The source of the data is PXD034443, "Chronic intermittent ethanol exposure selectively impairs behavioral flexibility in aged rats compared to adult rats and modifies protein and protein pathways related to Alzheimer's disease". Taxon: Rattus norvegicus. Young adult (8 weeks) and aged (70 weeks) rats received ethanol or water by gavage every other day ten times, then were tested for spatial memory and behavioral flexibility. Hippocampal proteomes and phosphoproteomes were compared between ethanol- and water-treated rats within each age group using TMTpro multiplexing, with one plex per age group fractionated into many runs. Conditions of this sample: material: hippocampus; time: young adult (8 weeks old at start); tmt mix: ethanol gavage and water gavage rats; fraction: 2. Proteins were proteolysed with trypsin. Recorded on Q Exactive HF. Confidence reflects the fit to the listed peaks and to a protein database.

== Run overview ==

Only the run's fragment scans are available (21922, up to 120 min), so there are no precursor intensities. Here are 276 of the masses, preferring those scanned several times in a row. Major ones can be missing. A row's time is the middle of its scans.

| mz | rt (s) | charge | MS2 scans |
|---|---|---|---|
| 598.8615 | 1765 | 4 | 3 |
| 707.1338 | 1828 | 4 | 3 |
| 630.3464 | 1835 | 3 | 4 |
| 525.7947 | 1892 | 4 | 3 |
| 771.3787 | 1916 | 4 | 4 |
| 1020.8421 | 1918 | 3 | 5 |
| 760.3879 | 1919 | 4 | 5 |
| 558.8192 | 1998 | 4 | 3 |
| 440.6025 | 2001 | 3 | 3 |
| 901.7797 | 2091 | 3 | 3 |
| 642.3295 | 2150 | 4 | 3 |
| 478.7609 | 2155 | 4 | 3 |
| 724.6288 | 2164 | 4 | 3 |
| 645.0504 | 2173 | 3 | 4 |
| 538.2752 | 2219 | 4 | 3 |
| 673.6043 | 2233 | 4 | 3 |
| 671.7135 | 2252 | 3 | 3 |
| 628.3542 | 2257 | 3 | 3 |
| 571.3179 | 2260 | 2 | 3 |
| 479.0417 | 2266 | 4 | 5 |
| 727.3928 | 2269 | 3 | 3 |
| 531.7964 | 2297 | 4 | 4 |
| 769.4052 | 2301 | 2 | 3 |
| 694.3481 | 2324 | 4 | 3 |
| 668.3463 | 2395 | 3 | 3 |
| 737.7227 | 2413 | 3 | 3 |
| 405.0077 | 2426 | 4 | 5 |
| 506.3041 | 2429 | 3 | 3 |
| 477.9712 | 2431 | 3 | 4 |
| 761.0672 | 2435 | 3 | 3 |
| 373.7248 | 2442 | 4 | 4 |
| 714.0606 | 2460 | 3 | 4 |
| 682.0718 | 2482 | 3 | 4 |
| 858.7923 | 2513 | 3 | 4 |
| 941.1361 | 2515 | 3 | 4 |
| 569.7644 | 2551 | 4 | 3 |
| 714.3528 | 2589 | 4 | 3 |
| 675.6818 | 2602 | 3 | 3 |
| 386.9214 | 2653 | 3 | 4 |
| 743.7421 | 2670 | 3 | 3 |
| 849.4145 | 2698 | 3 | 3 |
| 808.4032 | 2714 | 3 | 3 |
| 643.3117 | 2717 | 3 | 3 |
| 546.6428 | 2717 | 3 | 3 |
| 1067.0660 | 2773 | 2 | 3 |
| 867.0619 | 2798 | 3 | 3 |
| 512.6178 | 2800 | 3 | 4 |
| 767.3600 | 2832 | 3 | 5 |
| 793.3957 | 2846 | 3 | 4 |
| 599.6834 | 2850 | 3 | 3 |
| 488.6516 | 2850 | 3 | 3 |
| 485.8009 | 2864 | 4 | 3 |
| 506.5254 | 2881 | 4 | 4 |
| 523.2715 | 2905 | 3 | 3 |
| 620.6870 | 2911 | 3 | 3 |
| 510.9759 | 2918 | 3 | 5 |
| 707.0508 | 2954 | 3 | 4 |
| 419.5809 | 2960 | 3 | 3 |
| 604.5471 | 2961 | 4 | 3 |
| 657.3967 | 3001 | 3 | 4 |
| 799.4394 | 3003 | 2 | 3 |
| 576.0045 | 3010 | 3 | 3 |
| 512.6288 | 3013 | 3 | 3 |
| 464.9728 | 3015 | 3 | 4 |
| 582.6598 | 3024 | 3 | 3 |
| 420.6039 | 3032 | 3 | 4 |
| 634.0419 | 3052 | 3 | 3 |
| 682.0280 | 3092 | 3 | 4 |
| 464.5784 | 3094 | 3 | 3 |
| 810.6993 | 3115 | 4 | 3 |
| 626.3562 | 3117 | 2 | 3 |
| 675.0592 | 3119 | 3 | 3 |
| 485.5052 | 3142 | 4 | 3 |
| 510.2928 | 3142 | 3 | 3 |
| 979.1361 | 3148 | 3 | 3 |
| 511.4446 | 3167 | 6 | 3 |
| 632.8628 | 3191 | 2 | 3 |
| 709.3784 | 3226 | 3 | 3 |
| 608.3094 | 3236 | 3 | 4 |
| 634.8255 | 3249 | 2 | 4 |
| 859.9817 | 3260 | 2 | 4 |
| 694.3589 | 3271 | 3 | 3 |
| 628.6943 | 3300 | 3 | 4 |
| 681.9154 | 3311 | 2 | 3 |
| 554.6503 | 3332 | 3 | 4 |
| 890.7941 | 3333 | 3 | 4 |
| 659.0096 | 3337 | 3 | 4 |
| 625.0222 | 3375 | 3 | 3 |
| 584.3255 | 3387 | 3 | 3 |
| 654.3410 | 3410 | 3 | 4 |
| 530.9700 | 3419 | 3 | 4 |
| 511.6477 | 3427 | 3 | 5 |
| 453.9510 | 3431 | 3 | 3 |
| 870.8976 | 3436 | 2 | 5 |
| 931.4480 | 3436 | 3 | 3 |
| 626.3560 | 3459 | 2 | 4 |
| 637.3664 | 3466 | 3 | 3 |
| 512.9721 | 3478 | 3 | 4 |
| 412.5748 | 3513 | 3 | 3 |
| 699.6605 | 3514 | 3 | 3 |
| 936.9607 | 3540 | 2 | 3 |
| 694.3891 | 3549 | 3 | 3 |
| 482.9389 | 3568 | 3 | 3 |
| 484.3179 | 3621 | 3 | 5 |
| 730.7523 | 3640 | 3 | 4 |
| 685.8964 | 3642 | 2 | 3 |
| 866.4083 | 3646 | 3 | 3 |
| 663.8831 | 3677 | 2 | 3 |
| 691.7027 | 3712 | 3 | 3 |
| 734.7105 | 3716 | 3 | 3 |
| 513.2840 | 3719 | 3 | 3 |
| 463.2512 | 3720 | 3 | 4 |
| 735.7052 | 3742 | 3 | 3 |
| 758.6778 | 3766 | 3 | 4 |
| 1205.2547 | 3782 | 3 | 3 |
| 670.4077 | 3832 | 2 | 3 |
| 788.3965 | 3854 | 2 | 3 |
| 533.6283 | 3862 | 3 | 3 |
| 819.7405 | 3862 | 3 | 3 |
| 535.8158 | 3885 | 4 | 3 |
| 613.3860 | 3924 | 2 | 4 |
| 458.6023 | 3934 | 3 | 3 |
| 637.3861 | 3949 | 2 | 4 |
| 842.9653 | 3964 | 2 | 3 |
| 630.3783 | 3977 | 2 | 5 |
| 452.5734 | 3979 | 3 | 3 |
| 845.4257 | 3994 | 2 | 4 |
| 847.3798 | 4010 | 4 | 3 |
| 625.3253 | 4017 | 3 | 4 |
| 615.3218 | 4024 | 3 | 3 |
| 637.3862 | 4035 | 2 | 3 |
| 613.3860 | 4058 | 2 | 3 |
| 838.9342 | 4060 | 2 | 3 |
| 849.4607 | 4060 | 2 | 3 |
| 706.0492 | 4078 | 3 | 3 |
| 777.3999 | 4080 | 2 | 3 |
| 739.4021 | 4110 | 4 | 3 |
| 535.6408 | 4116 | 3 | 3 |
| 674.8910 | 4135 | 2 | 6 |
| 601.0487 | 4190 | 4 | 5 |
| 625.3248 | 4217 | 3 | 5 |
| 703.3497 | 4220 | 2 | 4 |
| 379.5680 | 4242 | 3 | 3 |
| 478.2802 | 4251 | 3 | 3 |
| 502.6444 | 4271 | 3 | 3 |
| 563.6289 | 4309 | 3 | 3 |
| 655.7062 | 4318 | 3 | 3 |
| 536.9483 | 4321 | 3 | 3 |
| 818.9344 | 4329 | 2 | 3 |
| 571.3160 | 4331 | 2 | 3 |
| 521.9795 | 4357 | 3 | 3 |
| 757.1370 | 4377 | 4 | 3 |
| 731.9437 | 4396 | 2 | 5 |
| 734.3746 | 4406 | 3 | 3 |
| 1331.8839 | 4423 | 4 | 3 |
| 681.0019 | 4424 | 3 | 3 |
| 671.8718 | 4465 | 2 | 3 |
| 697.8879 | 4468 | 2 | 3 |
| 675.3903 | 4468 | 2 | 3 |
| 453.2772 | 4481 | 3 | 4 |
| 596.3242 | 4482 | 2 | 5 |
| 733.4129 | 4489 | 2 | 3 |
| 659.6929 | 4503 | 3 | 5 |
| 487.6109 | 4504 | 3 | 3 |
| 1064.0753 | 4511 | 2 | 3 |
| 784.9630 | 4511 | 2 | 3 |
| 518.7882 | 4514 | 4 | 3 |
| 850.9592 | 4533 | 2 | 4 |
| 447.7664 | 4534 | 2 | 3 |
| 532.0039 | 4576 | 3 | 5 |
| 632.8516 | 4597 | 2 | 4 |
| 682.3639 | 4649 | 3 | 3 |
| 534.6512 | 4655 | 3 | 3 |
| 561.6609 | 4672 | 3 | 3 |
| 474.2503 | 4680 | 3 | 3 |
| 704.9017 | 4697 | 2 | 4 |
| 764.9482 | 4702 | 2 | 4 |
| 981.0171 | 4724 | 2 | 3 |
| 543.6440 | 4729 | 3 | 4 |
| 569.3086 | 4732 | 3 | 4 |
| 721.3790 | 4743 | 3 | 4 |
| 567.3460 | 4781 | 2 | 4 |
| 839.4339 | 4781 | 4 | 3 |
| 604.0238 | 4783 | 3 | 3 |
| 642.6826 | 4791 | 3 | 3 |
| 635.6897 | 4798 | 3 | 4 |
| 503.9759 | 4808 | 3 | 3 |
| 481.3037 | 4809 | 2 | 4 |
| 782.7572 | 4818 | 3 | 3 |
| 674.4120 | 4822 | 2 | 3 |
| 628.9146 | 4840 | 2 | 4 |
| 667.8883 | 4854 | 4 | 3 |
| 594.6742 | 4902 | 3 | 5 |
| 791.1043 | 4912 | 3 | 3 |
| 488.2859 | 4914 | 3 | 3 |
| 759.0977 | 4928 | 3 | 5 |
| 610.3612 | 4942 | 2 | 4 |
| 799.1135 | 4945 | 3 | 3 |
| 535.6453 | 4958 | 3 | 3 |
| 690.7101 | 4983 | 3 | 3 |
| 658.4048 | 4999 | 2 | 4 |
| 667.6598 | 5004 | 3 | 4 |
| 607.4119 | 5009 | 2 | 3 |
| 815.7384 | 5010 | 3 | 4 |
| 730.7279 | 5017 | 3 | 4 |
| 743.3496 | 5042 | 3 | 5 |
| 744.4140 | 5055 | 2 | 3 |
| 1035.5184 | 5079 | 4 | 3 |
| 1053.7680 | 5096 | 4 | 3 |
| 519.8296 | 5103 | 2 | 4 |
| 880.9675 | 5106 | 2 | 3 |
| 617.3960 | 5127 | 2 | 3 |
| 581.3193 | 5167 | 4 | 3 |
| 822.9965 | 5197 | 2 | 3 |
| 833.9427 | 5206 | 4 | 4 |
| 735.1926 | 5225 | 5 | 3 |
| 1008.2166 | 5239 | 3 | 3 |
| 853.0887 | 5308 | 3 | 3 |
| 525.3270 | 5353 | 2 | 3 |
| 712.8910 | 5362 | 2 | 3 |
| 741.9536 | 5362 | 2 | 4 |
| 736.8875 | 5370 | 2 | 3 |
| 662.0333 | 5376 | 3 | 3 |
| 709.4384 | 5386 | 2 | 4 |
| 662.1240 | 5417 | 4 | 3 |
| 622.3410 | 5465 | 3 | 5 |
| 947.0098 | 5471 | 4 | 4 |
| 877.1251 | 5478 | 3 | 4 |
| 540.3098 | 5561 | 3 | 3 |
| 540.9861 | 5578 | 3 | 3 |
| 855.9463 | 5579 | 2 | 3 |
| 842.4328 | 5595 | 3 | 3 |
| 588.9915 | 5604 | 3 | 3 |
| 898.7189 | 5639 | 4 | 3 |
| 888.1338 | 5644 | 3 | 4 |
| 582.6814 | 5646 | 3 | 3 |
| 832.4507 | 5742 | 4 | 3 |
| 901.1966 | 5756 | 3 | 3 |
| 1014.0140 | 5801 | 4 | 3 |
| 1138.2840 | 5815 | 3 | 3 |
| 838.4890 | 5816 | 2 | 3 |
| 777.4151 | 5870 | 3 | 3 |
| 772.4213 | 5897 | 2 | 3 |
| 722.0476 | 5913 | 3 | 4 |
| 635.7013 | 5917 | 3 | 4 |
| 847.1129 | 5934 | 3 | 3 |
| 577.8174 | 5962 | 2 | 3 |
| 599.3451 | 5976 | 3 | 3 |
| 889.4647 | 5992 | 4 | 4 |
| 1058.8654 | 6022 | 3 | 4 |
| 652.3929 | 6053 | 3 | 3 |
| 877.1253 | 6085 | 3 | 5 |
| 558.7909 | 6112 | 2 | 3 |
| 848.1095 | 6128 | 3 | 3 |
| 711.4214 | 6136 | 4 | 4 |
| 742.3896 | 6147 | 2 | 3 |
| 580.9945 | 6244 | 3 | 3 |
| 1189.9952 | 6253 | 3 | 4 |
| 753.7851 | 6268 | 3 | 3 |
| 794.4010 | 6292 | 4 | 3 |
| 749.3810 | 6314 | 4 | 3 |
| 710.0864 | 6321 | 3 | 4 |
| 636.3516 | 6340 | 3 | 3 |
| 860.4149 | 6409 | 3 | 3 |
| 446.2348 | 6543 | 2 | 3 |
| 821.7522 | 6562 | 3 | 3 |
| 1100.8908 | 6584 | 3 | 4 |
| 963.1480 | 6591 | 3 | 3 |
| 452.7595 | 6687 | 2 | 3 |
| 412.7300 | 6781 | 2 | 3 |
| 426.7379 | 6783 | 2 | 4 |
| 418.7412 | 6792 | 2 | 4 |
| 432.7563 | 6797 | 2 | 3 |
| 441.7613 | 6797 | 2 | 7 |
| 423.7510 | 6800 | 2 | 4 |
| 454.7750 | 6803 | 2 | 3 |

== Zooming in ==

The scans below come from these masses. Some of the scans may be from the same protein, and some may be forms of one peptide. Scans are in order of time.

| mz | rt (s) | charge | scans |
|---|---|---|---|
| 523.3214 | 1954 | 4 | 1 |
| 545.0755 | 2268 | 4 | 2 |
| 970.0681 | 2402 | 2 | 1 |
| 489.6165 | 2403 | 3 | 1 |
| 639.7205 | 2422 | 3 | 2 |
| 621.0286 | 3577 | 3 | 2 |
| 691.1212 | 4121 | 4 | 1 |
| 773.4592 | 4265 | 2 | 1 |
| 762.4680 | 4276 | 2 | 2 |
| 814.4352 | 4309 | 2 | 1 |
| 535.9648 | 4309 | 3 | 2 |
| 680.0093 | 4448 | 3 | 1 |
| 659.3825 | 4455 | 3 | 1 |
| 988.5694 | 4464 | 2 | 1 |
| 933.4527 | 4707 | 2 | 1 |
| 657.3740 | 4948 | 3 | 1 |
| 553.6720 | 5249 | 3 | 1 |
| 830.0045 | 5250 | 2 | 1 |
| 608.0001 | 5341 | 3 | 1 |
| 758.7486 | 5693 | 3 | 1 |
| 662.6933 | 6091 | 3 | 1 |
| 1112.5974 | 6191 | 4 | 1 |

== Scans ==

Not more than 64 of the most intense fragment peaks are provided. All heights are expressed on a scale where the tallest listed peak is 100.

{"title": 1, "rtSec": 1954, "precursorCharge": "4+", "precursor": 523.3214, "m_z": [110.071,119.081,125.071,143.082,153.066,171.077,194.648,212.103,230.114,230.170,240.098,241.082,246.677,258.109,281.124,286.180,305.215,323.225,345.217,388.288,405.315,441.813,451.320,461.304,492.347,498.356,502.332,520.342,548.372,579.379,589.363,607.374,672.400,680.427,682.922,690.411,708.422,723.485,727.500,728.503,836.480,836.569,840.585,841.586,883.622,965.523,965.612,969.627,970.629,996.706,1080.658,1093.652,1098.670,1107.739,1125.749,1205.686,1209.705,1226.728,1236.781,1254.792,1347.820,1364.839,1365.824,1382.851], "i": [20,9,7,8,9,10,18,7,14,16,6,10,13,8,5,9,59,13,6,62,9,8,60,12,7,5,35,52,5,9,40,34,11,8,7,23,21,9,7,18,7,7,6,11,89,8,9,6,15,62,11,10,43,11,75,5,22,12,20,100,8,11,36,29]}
Proposed peptide: (+304.21)-KSSTQEEIK(+304.21)K(+304.21)
Confidence: fairly high, 85%
Close rivals: K(+304.21)SSTQEEIK(+304.21)K(+304.21) - very low, 15%
Positional isomers that this scan does not fully resolve.
Matched peaks for the leading candidate:
212.103: internal TQ-18
230.114: internal TQ
240.098: internal QE-18
258.109: internal QE
305.215: whole tag
405.315: a_1
451.320: y_1
492.347: a_2
502.332: b_2-18
520.342: b_2
579.379: a_3
589.363: b_3-18
607.374: b_3
680.427: a_4
682.922: y_6-18^2
690.411: b_4-18
708.422: b_4
836.480: b_5
883.622: y_2
965.523: b_6
996.706: y_3
1107.739: y_4-18
1125.749: y_4
1236.781: y_5-18
1254.792: y_5
1364.839: y_6-18
1365.824: y_6-17
1382.851: y_6

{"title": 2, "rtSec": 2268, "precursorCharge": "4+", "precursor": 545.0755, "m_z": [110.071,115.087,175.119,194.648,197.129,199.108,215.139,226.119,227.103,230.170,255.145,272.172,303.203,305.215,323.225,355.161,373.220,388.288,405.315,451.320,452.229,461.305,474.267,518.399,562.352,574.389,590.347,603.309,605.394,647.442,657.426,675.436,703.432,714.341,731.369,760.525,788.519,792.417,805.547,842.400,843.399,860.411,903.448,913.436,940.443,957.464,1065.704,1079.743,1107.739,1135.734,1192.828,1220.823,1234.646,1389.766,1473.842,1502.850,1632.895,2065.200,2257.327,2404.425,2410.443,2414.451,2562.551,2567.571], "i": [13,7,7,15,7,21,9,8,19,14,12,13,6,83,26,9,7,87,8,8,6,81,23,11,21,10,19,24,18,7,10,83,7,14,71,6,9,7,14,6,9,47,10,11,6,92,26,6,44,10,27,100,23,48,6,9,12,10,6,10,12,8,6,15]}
Proposed peptide: IK(+304.21)ELK(+304.21)PEQETTPR
Confidence: high, 99%
Matched peaks:
175.119: y_1
199.108: internal TP
227.103: internal PE
255.145: y_2-17
272.172: y_2
305.215: whole tag
355.161: internal PEQ
373.220: y_3
474.267: y_4
518.399: a_2
562.352: internal K(+304.21)E
603.309: y_5
647.442: a_3
657.426: b_3-18
675.436: b_3
714.341: y_6-17
731.369: y_6
760.525: a_4
788.519: b_4
842.400: y_7-18
860.411: y_7
940.443: y_8-17
957.464: y_8
1107.739: internal K(+304.21)ELK(+304.21)
1192.828: a_5
1220.823: b_5
1389.766: y_9
1502.850: y_10

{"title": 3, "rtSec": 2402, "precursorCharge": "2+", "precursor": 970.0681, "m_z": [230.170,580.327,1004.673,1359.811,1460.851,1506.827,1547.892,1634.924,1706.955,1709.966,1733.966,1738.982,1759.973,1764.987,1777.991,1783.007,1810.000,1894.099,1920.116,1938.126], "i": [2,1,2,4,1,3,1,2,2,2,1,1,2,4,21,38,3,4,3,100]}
Proposed peptide: (+304.21)-SSTPEEVK(+304.21)K(+304.21) and a sodium ion in place of a proton (+21.982 Da), position not fixed by the fragments
Confidence: low, 40%
Matched peaks:
580.327: b_3
1359.811: y_6
1460.851: y_7
1547.892: y_8

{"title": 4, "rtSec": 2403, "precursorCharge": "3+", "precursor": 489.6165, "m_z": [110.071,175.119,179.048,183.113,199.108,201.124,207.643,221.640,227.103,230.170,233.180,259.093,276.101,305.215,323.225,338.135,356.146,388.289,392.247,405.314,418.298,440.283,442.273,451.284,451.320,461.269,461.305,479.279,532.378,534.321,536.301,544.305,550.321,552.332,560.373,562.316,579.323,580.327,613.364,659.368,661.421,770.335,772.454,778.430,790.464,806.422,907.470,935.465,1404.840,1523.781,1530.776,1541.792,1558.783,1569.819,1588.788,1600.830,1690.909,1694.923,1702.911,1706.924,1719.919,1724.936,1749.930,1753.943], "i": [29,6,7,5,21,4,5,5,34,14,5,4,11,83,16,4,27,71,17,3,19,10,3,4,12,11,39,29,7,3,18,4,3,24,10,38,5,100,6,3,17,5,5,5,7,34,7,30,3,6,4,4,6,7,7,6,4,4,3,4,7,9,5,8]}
Proposed peptide: no confident match

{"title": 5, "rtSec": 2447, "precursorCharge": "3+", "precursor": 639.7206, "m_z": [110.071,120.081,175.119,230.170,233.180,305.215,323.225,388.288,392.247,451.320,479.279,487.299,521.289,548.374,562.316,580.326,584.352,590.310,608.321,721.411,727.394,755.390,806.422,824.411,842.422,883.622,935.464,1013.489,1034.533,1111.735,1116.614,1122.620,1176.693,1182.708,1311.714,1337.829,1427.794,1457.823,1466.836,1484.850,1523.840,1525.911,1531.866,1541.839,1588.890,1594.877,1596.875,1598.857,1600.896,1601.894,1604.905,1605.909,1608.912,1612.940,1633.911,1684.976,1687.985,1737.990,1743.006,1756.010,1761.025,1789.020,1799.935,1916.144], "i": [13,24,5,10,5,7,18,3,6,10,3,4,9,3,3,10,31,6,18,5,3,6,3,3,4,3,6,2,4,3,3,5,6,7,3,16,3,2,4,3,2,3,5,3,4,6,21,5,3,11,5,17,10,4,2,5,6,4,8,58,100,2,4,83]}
Proposed peptide: (+304.21)-SSTPEEVK(+304.21)K(+304.21)
Confidence: fairly high, 90%
Matched peaks:
305.215: whole tag
392.247: b_1
451.320: y_1
479.279: b_2
562.316: b_3-18
580.326: b_3
806.422: b_5
883.622: y_2
935.464: b_6
1034.533: b_7
1111.735: y_4
1337.829: y_6
1466.836: b_8
1525.911: y_8

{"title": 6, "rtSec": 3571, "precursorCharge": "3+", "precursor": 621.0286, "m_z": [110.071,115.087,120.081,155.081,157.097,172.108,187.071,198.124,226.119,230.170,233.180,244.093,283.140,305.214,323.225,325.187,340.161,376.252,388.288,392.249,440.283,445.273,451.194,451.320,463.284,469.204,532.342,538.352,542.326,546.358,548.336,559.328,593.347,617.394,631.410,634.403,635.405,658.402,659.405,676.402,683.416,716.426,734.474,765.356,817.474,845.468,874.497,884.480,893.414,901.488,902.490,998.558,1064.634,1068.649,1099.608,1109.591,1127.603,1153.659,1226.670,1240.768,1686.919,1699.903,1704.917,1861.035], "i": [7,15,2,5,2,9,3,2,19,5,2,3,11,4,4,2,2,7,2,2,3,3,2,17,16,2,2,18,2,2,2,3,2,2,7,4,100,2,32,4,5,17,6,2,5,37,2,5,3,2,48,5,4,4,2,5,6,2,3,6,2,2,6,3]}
Proposed peptide: (+304.21)-ASPVGEGPQVPSK(+304.21)
Confidence: high, 99%
Matched peaks:
155.081: internal GP
157.097: internal VG
187.071: internal GE
198.124: internal PQ-28
226.119: internal PQ
244.093: internal GEG
283.140: internal GPQ
305.214: whole tag
325.187: internal PQV
376.252: b_1
445.273: b_2-18
451.320: y_1
463.284: b_2
532.342: a_3
538.352: y_2
542.326: b_3-18
617.394: y_3-18
631.410: a_4
635.405: y_3
659.405: b_4
716.426: b_5
734.474: y_4
817.474: a_6
845.468: b_6
874.497: a_7
884.480: b_7-18
902.490: b_7
1099.608: a_9
1109.591: b_9-18
1127.603: b_9
1226.670: b_10

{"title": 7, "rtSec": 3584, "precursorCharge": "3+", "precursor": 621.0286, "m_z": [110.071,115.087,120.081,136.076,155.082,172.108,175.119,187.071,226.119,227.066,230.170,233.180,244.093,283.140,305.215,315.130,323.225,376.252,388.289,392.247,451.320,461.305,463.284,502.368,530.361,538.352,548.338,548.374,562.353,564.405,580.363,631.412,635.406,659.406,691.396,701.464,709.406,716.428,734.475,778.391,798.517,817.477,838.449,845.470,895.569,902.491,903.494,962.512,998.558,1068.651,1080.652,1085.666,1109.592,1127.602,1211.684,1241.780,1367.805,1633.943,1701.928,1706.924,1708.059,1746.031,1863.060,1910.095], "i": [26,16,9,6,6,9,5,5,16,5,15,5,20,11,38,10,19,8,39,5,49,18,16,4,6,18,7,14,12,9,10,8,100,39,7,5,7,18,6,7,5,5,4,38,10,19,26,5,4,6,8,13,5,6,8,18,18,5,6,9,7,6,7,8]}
The same precursor as scan 6 and at about the same time. The peaks in common include that scan's b_5, b_6, b_7, b_9, y_1, y_2, y_3 and y_4.
Proposed peptide: (+304.21)-ASPVGEGPQVPSK(+304.21)
Confidence: high, 99%
Matched peaks:
244.093: internal GEG
283.140: internal GPQ
305.215: whole tag
376.252: b_1
451.320: y_1
463.284: b_2
538.352: y_2
631.412: a_4
635.406: y_3
659.406: b_4
716.428: b_5
734.475: y_4
817.477: a_6
845.470: b_6
902.491: b_7
1109.592: b_9-18
1127.602: b_9

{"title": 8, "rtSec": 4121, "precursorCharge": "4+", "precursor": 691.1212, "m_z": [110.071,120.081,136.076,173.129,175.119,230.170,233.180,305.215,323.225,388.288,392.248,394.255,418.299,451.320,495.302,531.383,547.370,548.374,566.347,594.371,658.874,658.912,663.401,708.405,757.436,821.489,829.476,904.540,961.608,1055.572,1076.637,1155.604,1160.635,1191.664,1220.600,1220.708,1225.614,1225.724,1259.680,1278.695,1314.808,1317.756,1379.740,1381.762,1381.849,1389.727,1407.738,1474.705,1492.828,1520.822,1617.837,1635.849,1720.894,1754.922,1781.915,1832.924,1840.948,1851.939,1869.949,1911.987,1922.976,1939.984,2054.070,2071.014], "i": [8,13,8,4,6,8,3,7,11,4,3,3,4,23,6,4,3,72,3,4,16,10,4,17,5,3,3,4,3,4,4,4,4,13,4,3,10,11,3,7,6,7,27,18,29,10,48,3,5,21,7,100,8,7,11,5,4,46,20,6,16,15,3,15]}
Proposed peptide: (+304.21)-SHK(+304.21)DDSEIDFSALC(+57.02)PK(+304.21)
Confidence: high, 99%
Matched peaks:
110.071: imm(H)
120.081: imm(F)
305.215: whole tag
392.248: b_1
451.320: y_1
548.374: y_2
708.405: y_3
821.489: y_4
961.608: b_3
1076.637: b_4
1191.664: b_5
1278.695: b_6
1379.740: a_7
1389.727: b_7-18
1407.738: b_7
1492.828: a_8
1520.822: b_8
1617.837: b_9-18
1635.849: b_9
1851.939: b_11-18
1869.949: b_11
1922.976: b_12-18
2054.070: b_13

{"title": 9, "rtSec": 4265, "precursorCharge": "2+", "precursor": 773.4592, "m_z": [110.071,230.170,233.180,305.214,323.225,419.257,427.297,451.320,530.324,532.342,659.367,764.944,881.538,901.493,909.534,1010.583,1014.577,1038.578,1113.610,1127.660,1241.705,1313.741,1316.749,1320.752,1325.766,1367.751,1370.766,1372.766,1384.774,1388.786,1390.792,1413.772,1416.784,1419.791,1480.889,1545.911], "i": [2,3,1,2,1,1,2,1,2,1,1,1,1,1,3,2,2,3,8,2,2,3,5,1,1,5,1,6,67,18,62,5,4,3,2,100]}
Proposed peptide: (+304.21)-NIILEEGK(+304.21) with a sodium ion in place of a proton (+21.982 Da); the site is not settled
Confidence: low, 40%
Matched peaks:
305.214: whole tag
419.257: b_1
451.320: y_1
532.342: b_2
764.944: precursor-17^2
881.538: a_5
901.493: y_5
909.534: b_5
1010.583: a_6
1014.577: y_6
1038.578: b_6
1127.660: y_7
1545.911: precursor

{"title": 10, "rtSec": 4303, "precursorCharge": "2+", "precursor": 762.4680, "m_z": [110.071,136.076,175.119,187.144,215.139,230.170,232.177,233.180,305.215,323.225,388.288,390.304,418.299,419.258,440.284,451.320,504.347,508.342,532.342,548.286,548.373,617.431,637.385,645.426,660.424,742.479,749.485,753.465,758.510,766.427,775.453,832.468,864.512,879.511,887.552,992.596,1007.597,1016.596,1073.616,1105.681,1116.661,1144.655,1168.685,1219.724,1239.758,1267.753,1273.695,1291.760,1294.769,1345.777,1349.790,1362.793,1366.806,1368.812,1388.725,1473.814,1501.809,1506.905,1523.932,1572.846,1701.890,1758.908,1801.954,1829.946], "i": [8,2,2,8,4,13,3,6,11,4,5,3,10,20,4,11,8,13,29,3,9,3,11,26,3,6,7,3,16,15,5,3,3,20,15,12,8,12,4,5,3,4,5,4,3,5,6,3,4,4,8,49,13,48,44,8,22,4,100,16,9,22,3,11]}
Proposed peptide: (+304.21)-NIILEEGK(+304.21)
Confidence: high, 99%
Matched peaks:
305.215: whole tag
419.258: b_1
451.320: y_1
504.347: a_2
508.342: y_2
532.342: b_2
617.431: a_3
637.385: y_3
645.426: b_3
753.465: precursor-18^2
758.510: b_4
766.427: y_4
879.511: y_5
887.552: b_5
992.596: y_6
1016.596: b_6
1073.616: b_7
1105.681: y_7
1523.932: precursor

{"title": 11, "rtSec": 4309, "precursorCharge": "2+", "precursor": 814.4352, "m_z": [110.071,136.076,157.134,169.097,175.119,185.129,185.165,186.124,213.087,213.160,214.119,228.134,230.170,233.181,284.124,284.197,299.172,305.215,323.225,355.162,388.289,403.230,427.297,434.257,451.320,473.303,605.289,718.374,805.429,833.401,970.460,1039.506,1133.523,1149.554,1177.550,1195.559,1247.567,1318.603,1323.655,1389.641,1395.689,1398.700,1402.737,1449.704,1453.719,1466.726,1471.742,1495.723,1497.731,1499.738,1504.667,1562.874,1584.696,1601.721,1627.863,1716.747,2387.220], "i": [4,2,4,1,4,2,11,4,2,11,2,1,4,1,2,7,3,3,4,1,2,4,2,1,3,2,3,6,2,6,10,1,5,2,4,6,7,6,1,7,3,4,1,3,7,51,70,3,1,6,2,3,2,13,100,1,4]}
Proposed peptide: none found

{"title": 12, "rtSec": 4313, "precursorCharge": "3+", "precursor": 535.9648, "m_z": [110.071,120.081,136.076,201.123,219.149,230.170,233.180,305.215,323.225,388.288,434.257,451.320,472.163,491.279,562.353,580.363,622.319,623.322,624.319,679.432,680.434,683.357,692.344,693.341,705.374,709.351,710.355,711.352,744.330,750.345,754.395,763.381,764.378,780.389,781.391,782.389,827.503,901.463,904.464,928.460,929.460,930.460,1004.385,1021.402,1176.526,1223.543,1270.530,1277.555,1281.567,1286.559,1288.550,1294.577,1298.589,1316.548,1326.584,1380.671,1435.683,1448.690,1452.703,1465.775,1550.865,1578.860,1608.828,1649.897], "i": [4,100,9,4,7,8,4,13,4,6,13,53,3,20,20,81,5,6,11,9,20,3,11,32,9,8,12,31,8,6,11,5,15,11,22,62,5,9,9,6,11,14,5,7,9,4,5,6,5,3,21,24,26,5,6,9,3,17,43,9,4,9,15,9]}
Proposed peptide: (+304.21)-EGMSAFVEK(+304.21)
Confidence: high, 99%
Matched peaks:
120.081: imm(F)
305.215: whole tag
434.257: b_1
451.320: y_1
491.279: b_2
562.353: y_2-18
580.363: y_2
622.319: b_3
679.432: y_3
709.351: b_4
780.389: b_5

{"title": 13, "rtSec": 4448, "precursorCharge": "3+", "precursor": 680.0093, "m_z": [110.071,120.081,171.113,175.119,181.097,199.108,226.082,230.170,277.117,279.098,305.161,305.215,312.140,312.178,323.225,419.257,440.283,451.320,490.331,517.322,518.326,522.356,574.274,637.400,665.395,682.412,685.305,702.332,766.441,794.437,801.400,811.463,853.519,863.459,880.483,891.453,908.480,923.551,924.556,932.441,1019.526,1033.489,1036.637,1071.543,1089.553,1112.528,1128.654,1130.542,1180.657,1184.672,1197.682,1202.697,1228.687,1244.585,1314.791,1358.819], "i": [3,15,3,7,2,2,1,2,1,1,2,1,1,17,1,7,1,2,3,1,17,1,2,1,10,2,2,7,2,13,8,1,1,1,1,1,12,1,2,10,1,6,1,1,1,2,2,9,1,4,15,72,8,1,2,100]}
Proposed peptide: (+304.21)-NVFENPTMVQFDHR
Confidence: high, 99%
Matched peaks:
110.071: imm(H)
120.081: imm(F)
175.119: y_1
305.215: whole tag
312.178: y_2
419.257: b_1
490.331: a_2
518.326: b_2
574.274: y_4
637.400: a_3
665.395: b_3
685.305: y_5-17
702.332: y_5
766.441: a_4
794.437: b_4
801.400: y_6
880.483: a_5
891.453: b_5-17
908.480: b_5
932.441: y_7
1033.489: y_8
1089.553: b_7-17
1112.528: y_9-18
1130.542: y_9
1244.585: y_10

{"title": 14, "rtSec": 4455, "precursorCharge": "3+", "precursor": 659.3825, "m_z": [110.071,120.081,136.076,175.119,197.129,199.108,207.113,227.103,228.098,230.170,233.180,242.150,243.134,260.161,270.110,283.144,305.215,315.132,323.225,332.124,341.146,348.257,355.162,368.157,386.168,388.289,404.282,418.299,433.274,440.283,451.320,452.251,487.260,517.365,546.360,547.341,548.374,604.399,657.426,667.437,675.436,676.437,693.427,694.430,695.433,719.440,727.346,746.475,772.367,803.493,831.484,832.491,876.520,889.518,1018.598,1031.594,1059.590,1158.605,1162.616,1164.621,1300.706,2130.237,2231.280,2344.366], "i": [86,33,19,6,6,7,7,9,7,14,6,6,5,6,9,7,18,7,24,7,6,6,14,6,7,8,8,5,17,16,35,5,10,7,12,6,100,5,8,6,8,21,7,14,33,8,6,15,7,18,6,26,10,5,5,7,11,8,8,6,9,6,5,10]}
Proposed peptide: (+304.21)-VLSAAEAAAPDGAPK(+304.21)
Confidence: high, 99%
Matched peaks:
270.110: internal PDG
305.215: whole tag
341.146: internal APDG
355.162: internal AAPD
404.282: b_1
451.320: y_1
487.260: y_13^3
517.365: b_2
548.374: y_2
604.399: b_3
657.426: b_4-18
675.436: b_4
676.437: y_4
746.475: b_5
1300.706: b_11

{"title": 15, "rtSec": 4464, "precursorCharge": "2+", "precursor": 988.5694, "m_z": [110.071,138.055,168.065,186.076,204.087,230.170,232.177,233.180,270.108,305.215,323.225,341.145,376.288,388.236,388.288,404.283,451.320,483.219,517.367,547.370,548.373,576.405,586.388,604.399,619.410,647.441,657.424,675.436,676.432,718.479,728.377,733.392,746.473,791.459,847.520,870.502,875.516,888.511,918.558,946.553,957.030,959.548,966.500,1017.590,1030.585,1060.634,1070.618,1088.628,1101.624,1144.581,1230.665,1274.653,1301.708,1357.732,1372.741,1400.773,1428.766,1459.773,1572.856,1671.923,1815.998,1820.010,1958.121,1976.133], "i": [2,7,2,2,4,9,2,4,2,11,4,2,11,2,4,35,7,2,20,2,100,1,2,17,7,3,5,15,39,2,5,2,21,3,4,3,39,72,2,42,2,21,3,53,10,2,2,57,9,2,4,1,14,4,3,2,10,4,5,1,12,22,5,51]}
Same neutral mass as scan 14, at another charge and at about the same time. Recurring here: scan 14's b_1, b_2, b_3, b_4, b_5, y_1, y_2 and y_4.
Proposed peptide: (+304.21)-VLSAAEAAAPDGAPK(+304.21)
Confidence: high, 99%
Matched peaks:
270.108: internal PDG
305.215: whole tag
341.145: internal APDG
376.288: a_1
404.283: b_1
451.320: y_1
517.367: b_2
548.373: y_2
576.405: a_3
586.388: b_3-18
604.399: b_3
619.410: y_3
647.441: a_4
657.424: b_4-18
675.436: b_4
676.432: y_4
718.479: a_5
746.473: b_5
791.459: y_5
847.520: a_6
870.502: y_6-18
875.516: b_6
888.511: y_6
918.558: a_7
946.553: b_7
959.548: y_7
1017.590: b_8
1030.585: y_8
1060.634: a_9
1070.618: b_9-18
1088.628: b_9
1101.624: y_9
1230.665: y_10
1301.708: y_11
1357.732: b_12
1372.741: y_12
1400.773: a_13
1428.766: b_13
1459.773: y_13
1572.856: y_14
1976.133: precursor

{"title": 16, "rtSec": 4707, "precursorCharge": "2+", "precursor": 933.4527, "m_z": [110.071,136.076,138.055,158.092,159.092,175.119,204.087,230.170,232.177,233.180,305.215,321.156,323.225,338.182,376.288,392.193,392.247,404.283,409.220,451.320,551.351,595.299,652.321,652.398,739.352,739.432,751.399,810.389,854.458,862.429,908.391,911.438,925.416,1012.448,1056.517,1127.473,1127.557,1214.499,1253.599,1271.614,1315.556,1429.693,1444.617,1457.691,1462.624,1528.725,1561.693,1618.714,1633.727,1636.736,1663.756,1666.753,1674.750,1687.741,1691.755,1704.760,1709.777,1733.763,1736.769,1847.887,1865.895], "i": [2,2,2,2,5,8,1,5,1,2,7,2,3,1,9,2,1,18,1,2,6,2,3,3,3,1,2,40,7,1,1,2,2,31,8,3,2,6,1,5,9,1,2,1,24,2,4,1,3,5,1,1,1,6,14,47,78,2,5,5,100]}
Proposed peptide: (+304.21)-VFTSDSDASGWAYR
Confidence: high, 99%
Matched peaks:
136.076: imm(Y)
158.092: y_1-17
159.092: imm(W)
175.119: y_1
305.215: whole tag
321.156: y_2-17
338.182: y_2
376.288: a_1
392.193: y_3-17
404.283: b_1
409.220: y_3
551.351: b_2
595.299: y_4
652.321: y_5
652.398: b_3
739.352: y_6
739.432: b_4
810.389: y_7
854.458: b_5
908.391: y_8-17
925.416: y_8
1012.448: y_9
1056.517: b_7
1127.473: y_10
1127.557: b_8
1214.499: y_11
1253.599: b_10-18
1271.614: b_10
1315.556: y_12
1429.693: a_11
1444.617: y_13-18
1457.691: b_11
1462.624: y_13
1528.725: b_12
1865.895: precursor

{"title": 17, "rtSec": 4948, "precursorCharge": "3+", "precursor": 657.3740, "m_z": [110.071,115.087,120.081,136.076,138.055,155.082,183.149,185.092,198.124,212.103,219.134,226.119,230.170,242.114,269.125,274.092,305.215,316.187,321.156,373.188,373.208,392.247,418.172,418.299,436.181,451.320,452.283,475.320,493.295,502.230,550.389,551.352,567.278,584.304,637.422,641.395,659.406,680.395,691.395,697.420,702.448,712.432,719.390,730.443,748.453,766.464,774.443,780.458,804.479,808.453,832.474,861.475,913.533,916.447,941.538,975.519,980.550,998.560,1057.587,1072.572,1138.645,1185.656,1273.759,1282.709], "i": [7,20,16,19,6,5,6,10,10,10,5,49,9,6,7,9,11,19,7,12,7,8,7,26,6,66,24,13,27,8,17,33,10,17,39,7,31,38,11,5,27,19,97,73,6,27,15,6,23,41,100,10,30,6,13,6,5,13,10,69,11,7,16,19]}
Proposed peptide: (+304.21)-STPELPQFESVK(+304.21)
Confidence: high, 99%
Matched peaks:
120.081: imm(F)
305.215: whole tag
373.188: internal PQF
392.247: b_1
451.320: y_1
493.295: b_2
502.230: internal PQFE
550.389: y_2
637.422: y_3
691.395: a_4
719.390: b_4
748.453: y_4-18
766.464: y_4
804.479: a_5
832.474: b_5
913.533: y_5
1057.587: b_7
1138.645: y_7

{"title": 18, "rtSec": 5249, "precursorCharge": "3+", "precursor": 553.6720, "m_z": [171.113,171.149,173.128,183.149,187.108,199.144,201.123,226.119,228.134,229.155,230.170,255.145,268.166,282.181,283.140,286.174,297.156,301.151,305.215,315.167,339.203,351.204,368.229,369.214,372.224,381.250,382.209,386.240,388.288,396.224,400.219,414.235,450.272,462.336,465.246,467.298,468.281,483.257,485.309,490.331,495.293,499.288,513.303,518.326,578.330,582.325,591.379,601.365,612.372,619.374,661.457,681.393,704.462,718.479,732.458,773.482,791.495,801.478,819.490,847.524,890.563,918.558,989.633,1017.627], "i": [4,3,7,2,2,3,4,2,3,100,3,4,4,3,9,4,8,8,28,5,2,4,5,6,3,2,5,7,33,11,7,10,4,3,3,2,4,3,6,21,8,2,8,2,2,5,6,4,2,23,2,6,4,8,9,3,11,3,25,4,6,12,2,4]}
Proposed peptide: LGGSVVVSLEGK(+304.21)PL
Confidence: high, 99%
Matched peaks:
171.113: b_2
228.134: b_3
229.155: y_2
268.166: internal SVV-18
286.174: internal SVV
297.156: b_4-18
301.151: internal GGSV
305.215: whole tag
315.167: b_4
386.240: a_5
396.224: b_5-18
414.235: b_5
485.309: a_6
495.293: b_6-18
513.303: b_6
601.365: internal EGK(+304.21)-18
612.372: b_7
619.374: internal EGK(+304.21)
661.457: y_3
681.393: b_8-18
718.479: y_4
732.458: internal LEGK(+304.21)
847.524: y_5

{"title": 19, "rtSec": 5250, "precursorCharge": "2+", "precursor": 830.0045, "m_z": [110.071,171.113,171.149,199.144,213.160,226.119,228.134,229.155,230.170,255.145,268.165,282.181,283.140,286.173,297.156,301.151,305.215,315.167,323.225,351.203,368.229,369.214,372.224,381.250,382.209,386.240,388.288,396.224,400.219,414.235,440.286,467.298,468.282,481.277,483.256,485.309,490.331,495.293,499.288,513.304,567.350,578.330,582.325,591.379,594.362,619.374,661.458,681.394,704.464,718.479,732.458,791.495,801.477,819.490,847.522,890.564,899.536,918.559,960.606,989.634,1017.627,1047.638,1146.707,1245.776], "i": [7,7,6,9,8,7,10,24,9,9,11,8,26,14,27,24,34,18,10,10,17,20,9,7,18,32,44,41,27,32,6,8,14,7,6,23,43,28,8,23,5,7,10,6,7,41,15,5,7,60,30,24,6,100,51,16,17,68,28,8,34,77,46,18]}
Same neutral mass as scan 18, at another charge and at about the same time. The peaks in common include that scan's b_3, b_4, b_5, b_6, y_2, y_3, y_4 and y_5.
Proposed peptide: LGGSVVVSLEGK(+304.21)PL
Confidence: high, 99%
Matched peaks:
171.113: b_2
228.134: b_3
229.155: y_2
297.156: b_4-18
301.151: internal GGSV
305.215: whole tag
315.167: b_4
386.240: a_5
396.224: b_5-18
414.235: b_5
485.309: a_6
495.293: b_6-18
513.304: b_6
594.362: b_7-18
619.374: internal EGK(+304.21)
661.458: y_3
681.394: b_8-18
718.479: y_4
732.458: internal LEGK(+304.21)
847.522: y_5
960.606: y_6
1047.638: y_7
1146.707: y_8
1245.776: y_9

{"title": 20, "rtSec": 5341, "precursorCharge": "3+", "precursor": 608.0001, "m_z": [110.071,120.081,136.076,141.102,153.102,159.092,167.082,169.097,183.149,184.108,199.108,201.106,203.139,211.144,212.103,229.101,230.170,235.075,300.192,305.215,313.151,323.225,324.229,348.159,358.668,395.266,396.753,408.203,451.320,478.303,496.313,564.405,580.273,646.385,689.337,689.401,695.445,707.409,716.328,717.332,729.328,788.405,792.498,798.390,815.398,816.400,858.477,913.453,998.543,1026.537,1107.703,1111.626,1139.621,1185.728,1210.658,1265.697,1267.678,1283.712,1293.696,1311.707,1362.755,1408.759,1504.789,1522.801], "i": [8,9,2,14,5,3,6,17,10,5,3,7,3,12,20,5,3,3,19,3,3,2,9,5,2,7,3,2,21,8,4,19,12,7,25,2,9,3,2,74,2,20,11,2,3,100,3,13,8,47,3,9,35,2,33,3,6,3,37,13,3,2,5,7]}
Proposed peptide: (+304.21)-C(+57.02)DHVPLLATPNPAL
Confidence: high, 99%
Matched peaks:
110.071: imm(H)
141.102: internal PA-28
169.097: internal PA
183.149: internal PL-28
184.108: internal PN-28
199.108: internal TP
203.139: y_2
211.144: internal PL
212.103: internal PN
300.192: y_3
305.215: whole tag
313.151: internal TPN
324.229: internal PLL
395.266: internal PLLA
496.313: internal PLLAT
580.273: b_2
689.337: a_3
717.332: b_3
788.405: a_4
798.390: b_4-18
816.400: b_4
913.453: b_5
998.543: a_6
1026.537: b_6
1111.626: a_7
1139.621: b_7
1210.658: b_8
1283.712: a_9
1293.696: b_9-18
1311.707: b_9
1408.759: b_10
1504.789: b_11-18
1522.801: b_11

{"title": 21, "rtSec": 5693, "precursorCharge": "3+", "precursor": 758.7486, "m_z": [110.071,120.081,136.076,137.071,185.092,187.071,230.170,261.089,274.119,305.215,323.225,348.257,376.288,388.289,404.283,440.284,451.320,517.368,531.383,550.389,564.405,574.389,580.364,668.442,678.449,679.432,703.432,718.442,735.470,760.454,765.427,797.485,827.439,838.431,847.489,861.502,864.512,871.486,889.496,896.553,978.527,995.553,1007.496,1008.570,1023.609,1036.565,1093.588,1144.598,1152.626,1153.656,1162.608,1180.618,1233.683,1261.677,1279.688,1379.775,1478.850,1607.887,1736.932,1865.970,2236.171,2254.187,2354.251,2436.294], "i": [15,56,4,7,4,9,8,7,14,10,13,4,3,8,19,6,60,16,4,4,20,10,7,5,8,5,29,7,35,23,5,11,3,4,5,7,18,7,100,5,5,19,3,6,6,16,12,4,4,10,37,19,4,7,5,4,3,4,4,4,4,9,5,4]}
Proposed peptide: (+304.21)-VLGEGEFGSVMEGNLK(+304.21)
Confidence: high, 99%
Matched peaks:
120.081: imm(F)
187.071: internal GE
261.089: internal ME
305.215: whole tag
376.288: a_1
404.283: b_1
451.320: y_1
517.368: b_2
564.405: y_2
574.389: b_3
678.449: y_3
703.432: b_4
718.442: y_4-17
735.470: y_4
760.454: b_5
847.489: y_5-17
861.502: a_6
864.512: y_5
871.486: b_6-18
889.496: b_6
978.527: y_6-17
995.553: y_6
1008.570: a_7
1036.565: b_7
1093.588: b_8
1152.626: a_9
1162.608: b_9-18
1180.618: b_9
1261.677: b_10-18
1279.688: b_10

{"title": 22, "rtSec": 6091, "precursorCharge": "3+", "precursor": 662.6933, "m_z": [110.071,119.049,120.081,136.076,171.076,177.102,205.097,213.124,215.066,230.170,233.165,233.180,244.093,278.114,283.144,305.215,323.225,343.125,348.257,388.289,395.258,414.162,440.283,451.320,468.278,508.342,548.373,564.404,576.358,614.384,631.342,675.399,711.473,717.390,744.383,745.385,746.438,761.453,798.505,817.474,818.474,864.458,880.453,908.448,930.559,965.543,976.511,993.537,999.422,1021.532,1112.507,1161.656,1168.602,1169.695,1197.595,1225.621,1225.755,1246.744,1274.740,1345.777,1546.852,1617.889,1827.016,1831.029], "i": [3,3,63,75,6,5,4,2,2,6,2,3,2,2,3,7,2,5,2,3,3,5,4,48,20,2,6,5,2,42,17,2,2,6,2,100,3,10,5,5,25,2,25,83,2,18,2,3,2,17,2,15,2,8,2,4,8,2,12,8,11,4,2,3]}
Proposed peptide: (+304.21)-YYNYIFGFYK(+304.21)
Confidence: high, 99%
Matched peaks:
120.081: imm(F)
136.076: imm(Y)
177.102: internal FG-28
205.097: internal FG
278.114: internal YN
305.215: whole tag
440.283: a_1
451.320: y_1
468.278: b_1
614.384: y_2
631.342: b_2
717.390: a_3
745.385: b_3
761.453: y_3
818.474: y_4
880.453: a_4
908.448: b_4
965.543: y_5
993.537: precursor^2
1021.532: b_5
1168.602: b_6
1225.621: b_7

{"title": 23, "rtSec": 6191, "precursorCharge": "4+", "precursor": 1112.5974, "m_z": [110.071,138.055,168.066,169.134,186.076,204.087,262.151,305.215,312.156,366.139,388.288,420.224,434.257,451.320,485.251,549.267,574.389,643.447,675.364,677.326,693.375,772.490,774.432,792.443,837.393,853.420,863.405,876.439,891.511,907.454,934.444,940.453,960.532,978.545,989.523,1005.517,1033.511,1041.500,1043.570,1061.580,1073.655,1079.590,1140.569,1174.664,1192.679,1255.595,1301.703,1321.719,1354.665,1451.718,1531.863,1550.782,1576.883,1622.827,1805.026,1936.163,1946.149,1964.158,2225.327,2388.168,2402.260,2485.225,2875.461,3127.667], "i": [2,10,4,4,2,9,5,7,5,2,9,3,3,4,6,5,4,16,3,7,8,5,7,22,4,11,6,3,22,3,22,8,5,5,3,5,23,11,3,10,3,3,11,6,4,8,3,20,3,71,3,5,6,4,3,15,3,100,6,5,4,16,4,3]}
Proposed peptide: (+304.21)-EASTVVSTLEPLK(+304.21)PPPQEQWAVPVDVTSPVGDFYR
Confidence: high, 99%
Matched peaks:
305.215: whole tag
312.156: internal PVD
420.224: internal PPPQ
434.257: b_1
485.251: y_3
549.267: internal PPPQE
643.447: internal PLK(+304.21)
675.364: b_4-18
677.326: internal PPPQEQ
693.375: b_4
772.490: internal EPLK(+304.21)
774.432: b_5-18
792.443: b_5
853.420: y_7
891.511: b_6
940.453: y_8
960.532: b_7-18
978.545: b_7
1041.500: y_9
1061.580: b_8-18
1079.590: b_8
1140.569: y_10
1174.664: b_9-18
1192.679: b_9
1255.595: y_11
1321.719: b_10
1354.665: y_12
1451.718: y_13
1531.863: b_12
1550.782: y_14
1936.163: a_13
1946.149: b_13-18
1964.158: b_13

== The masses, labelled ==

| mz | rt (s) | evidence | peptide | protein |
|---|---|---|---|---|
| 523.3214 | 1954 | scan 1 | (+304.21)-KSSTQEEIK(+304.21)K(+304.21) (site uncertain) | a variant or close relative of Cfl1 |
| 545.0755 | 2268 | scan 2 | IK(+304.21)ELK(+304.21)PEQETTPR | Epb41l1 |
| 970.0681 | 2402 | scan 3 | (+304.21)-SSTPEEVK(+304.21)K(+304.21) with a sodium ion in place of a proton (+21.982 Da) (unlocalised) (only a guess) | Cfl1, if the peptide is right |
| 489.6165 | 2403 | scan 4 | no label | - |
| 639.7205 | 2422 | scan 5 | (+304.21)-SSTPEEVK(+304.21)K(+304.21) | Cfl1 |
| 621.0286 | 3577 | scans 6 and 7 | (+304.21)-ASPVGEGPQVPSK(+304.21) | Cdc42ep1 |
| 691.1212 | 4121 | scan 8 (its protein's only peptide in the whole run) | (+304.21)-SHK(+304.21)DDSEIDFSALC(+57.02)PK(+304.21) | Zfp622l1 (rests on one peptide) |
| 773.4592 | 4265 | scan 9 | (+304.21)-NIILEEGK(+304.21) and a sodium ion in place of a proton (+21.982 Da), position not fixed by the fragments (only a guess) | Cfl1, if the peptide is right |
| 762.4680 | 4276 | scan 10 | (+304.21)-NIILEEGK(+304.21) | Cfl1 |
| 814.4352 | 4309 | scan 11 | no label | - |
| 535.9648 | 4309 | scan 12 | (+304.21)-EGMSAFVEK(+304.21) | Echs1 |
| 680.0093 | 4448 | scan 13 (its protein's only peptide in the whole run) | (+304.21)-NVFENPTMVQFDHR | Cox15 (rests on one peptide) |
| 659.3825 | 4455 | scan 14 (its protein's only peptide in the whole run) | (+304.21)-VLSAAEAAAPDGAPK(+304.21) | Naa30 (rests on one peptide) |
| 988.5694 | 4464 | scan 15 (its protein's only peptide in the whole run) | (+304.21)-VLSAAEAAAPDGAPK(+304.21) | Naa30 (rests on one peptide) |
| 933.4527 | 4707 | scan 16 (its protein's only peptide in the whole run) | (+304.21)-VFTSDSDASGWAYR | Zc3h7b (rests on one peptide) |
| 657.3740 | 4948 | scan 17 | (+304.21)-STPELPQFESVK(+304.21) | Epb41l1 |
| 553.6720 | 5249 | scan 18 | LGGSVVVSLEGK(+304.21)PL | a variant or close relative of Cfl1 |
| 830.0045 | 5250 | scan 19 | LGGSVVVSLEGK(+304.21)PL | a variant or close relative of Cfl1 |
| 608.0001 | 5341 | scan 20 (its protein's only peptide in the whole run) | (+304.21)-C(+57.02)DHVPLLATPNPAL | Slc22a17 (rests on one peptide) |
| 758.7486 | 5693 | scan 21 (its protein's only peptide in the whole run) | (+304.21)-VLGEGEFGSVMEGNLK(+304.21) | Mertk (rests on one peptide) |
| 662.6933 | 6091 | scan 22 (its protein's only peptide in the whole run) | (+304.21)-YYNYIFGFYK(+304.21) | Hexb (rests on one peptide) |
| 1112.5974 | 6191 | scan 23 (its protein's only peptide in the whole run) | (+304.21)-EASTVVSTLEPLK(+304.21)PPPQEQWAVPVDVTSPVGDFYR | Skic2 (rests on one peptide) |

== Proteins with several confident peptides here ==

- Scans 1, 5, 10, 18 and 19: 4 peptides of Cofilin-1 (Cfl1, P45592) or of its close relatives. Scans 3 and 9 may belong here too.
- Scans 2 and 17: 2 peptides of Band 4.1-like protein 1 (Epb41l1, Q9WTP0). These scans cover residues 479-491 and 684-695 of its 879 residues.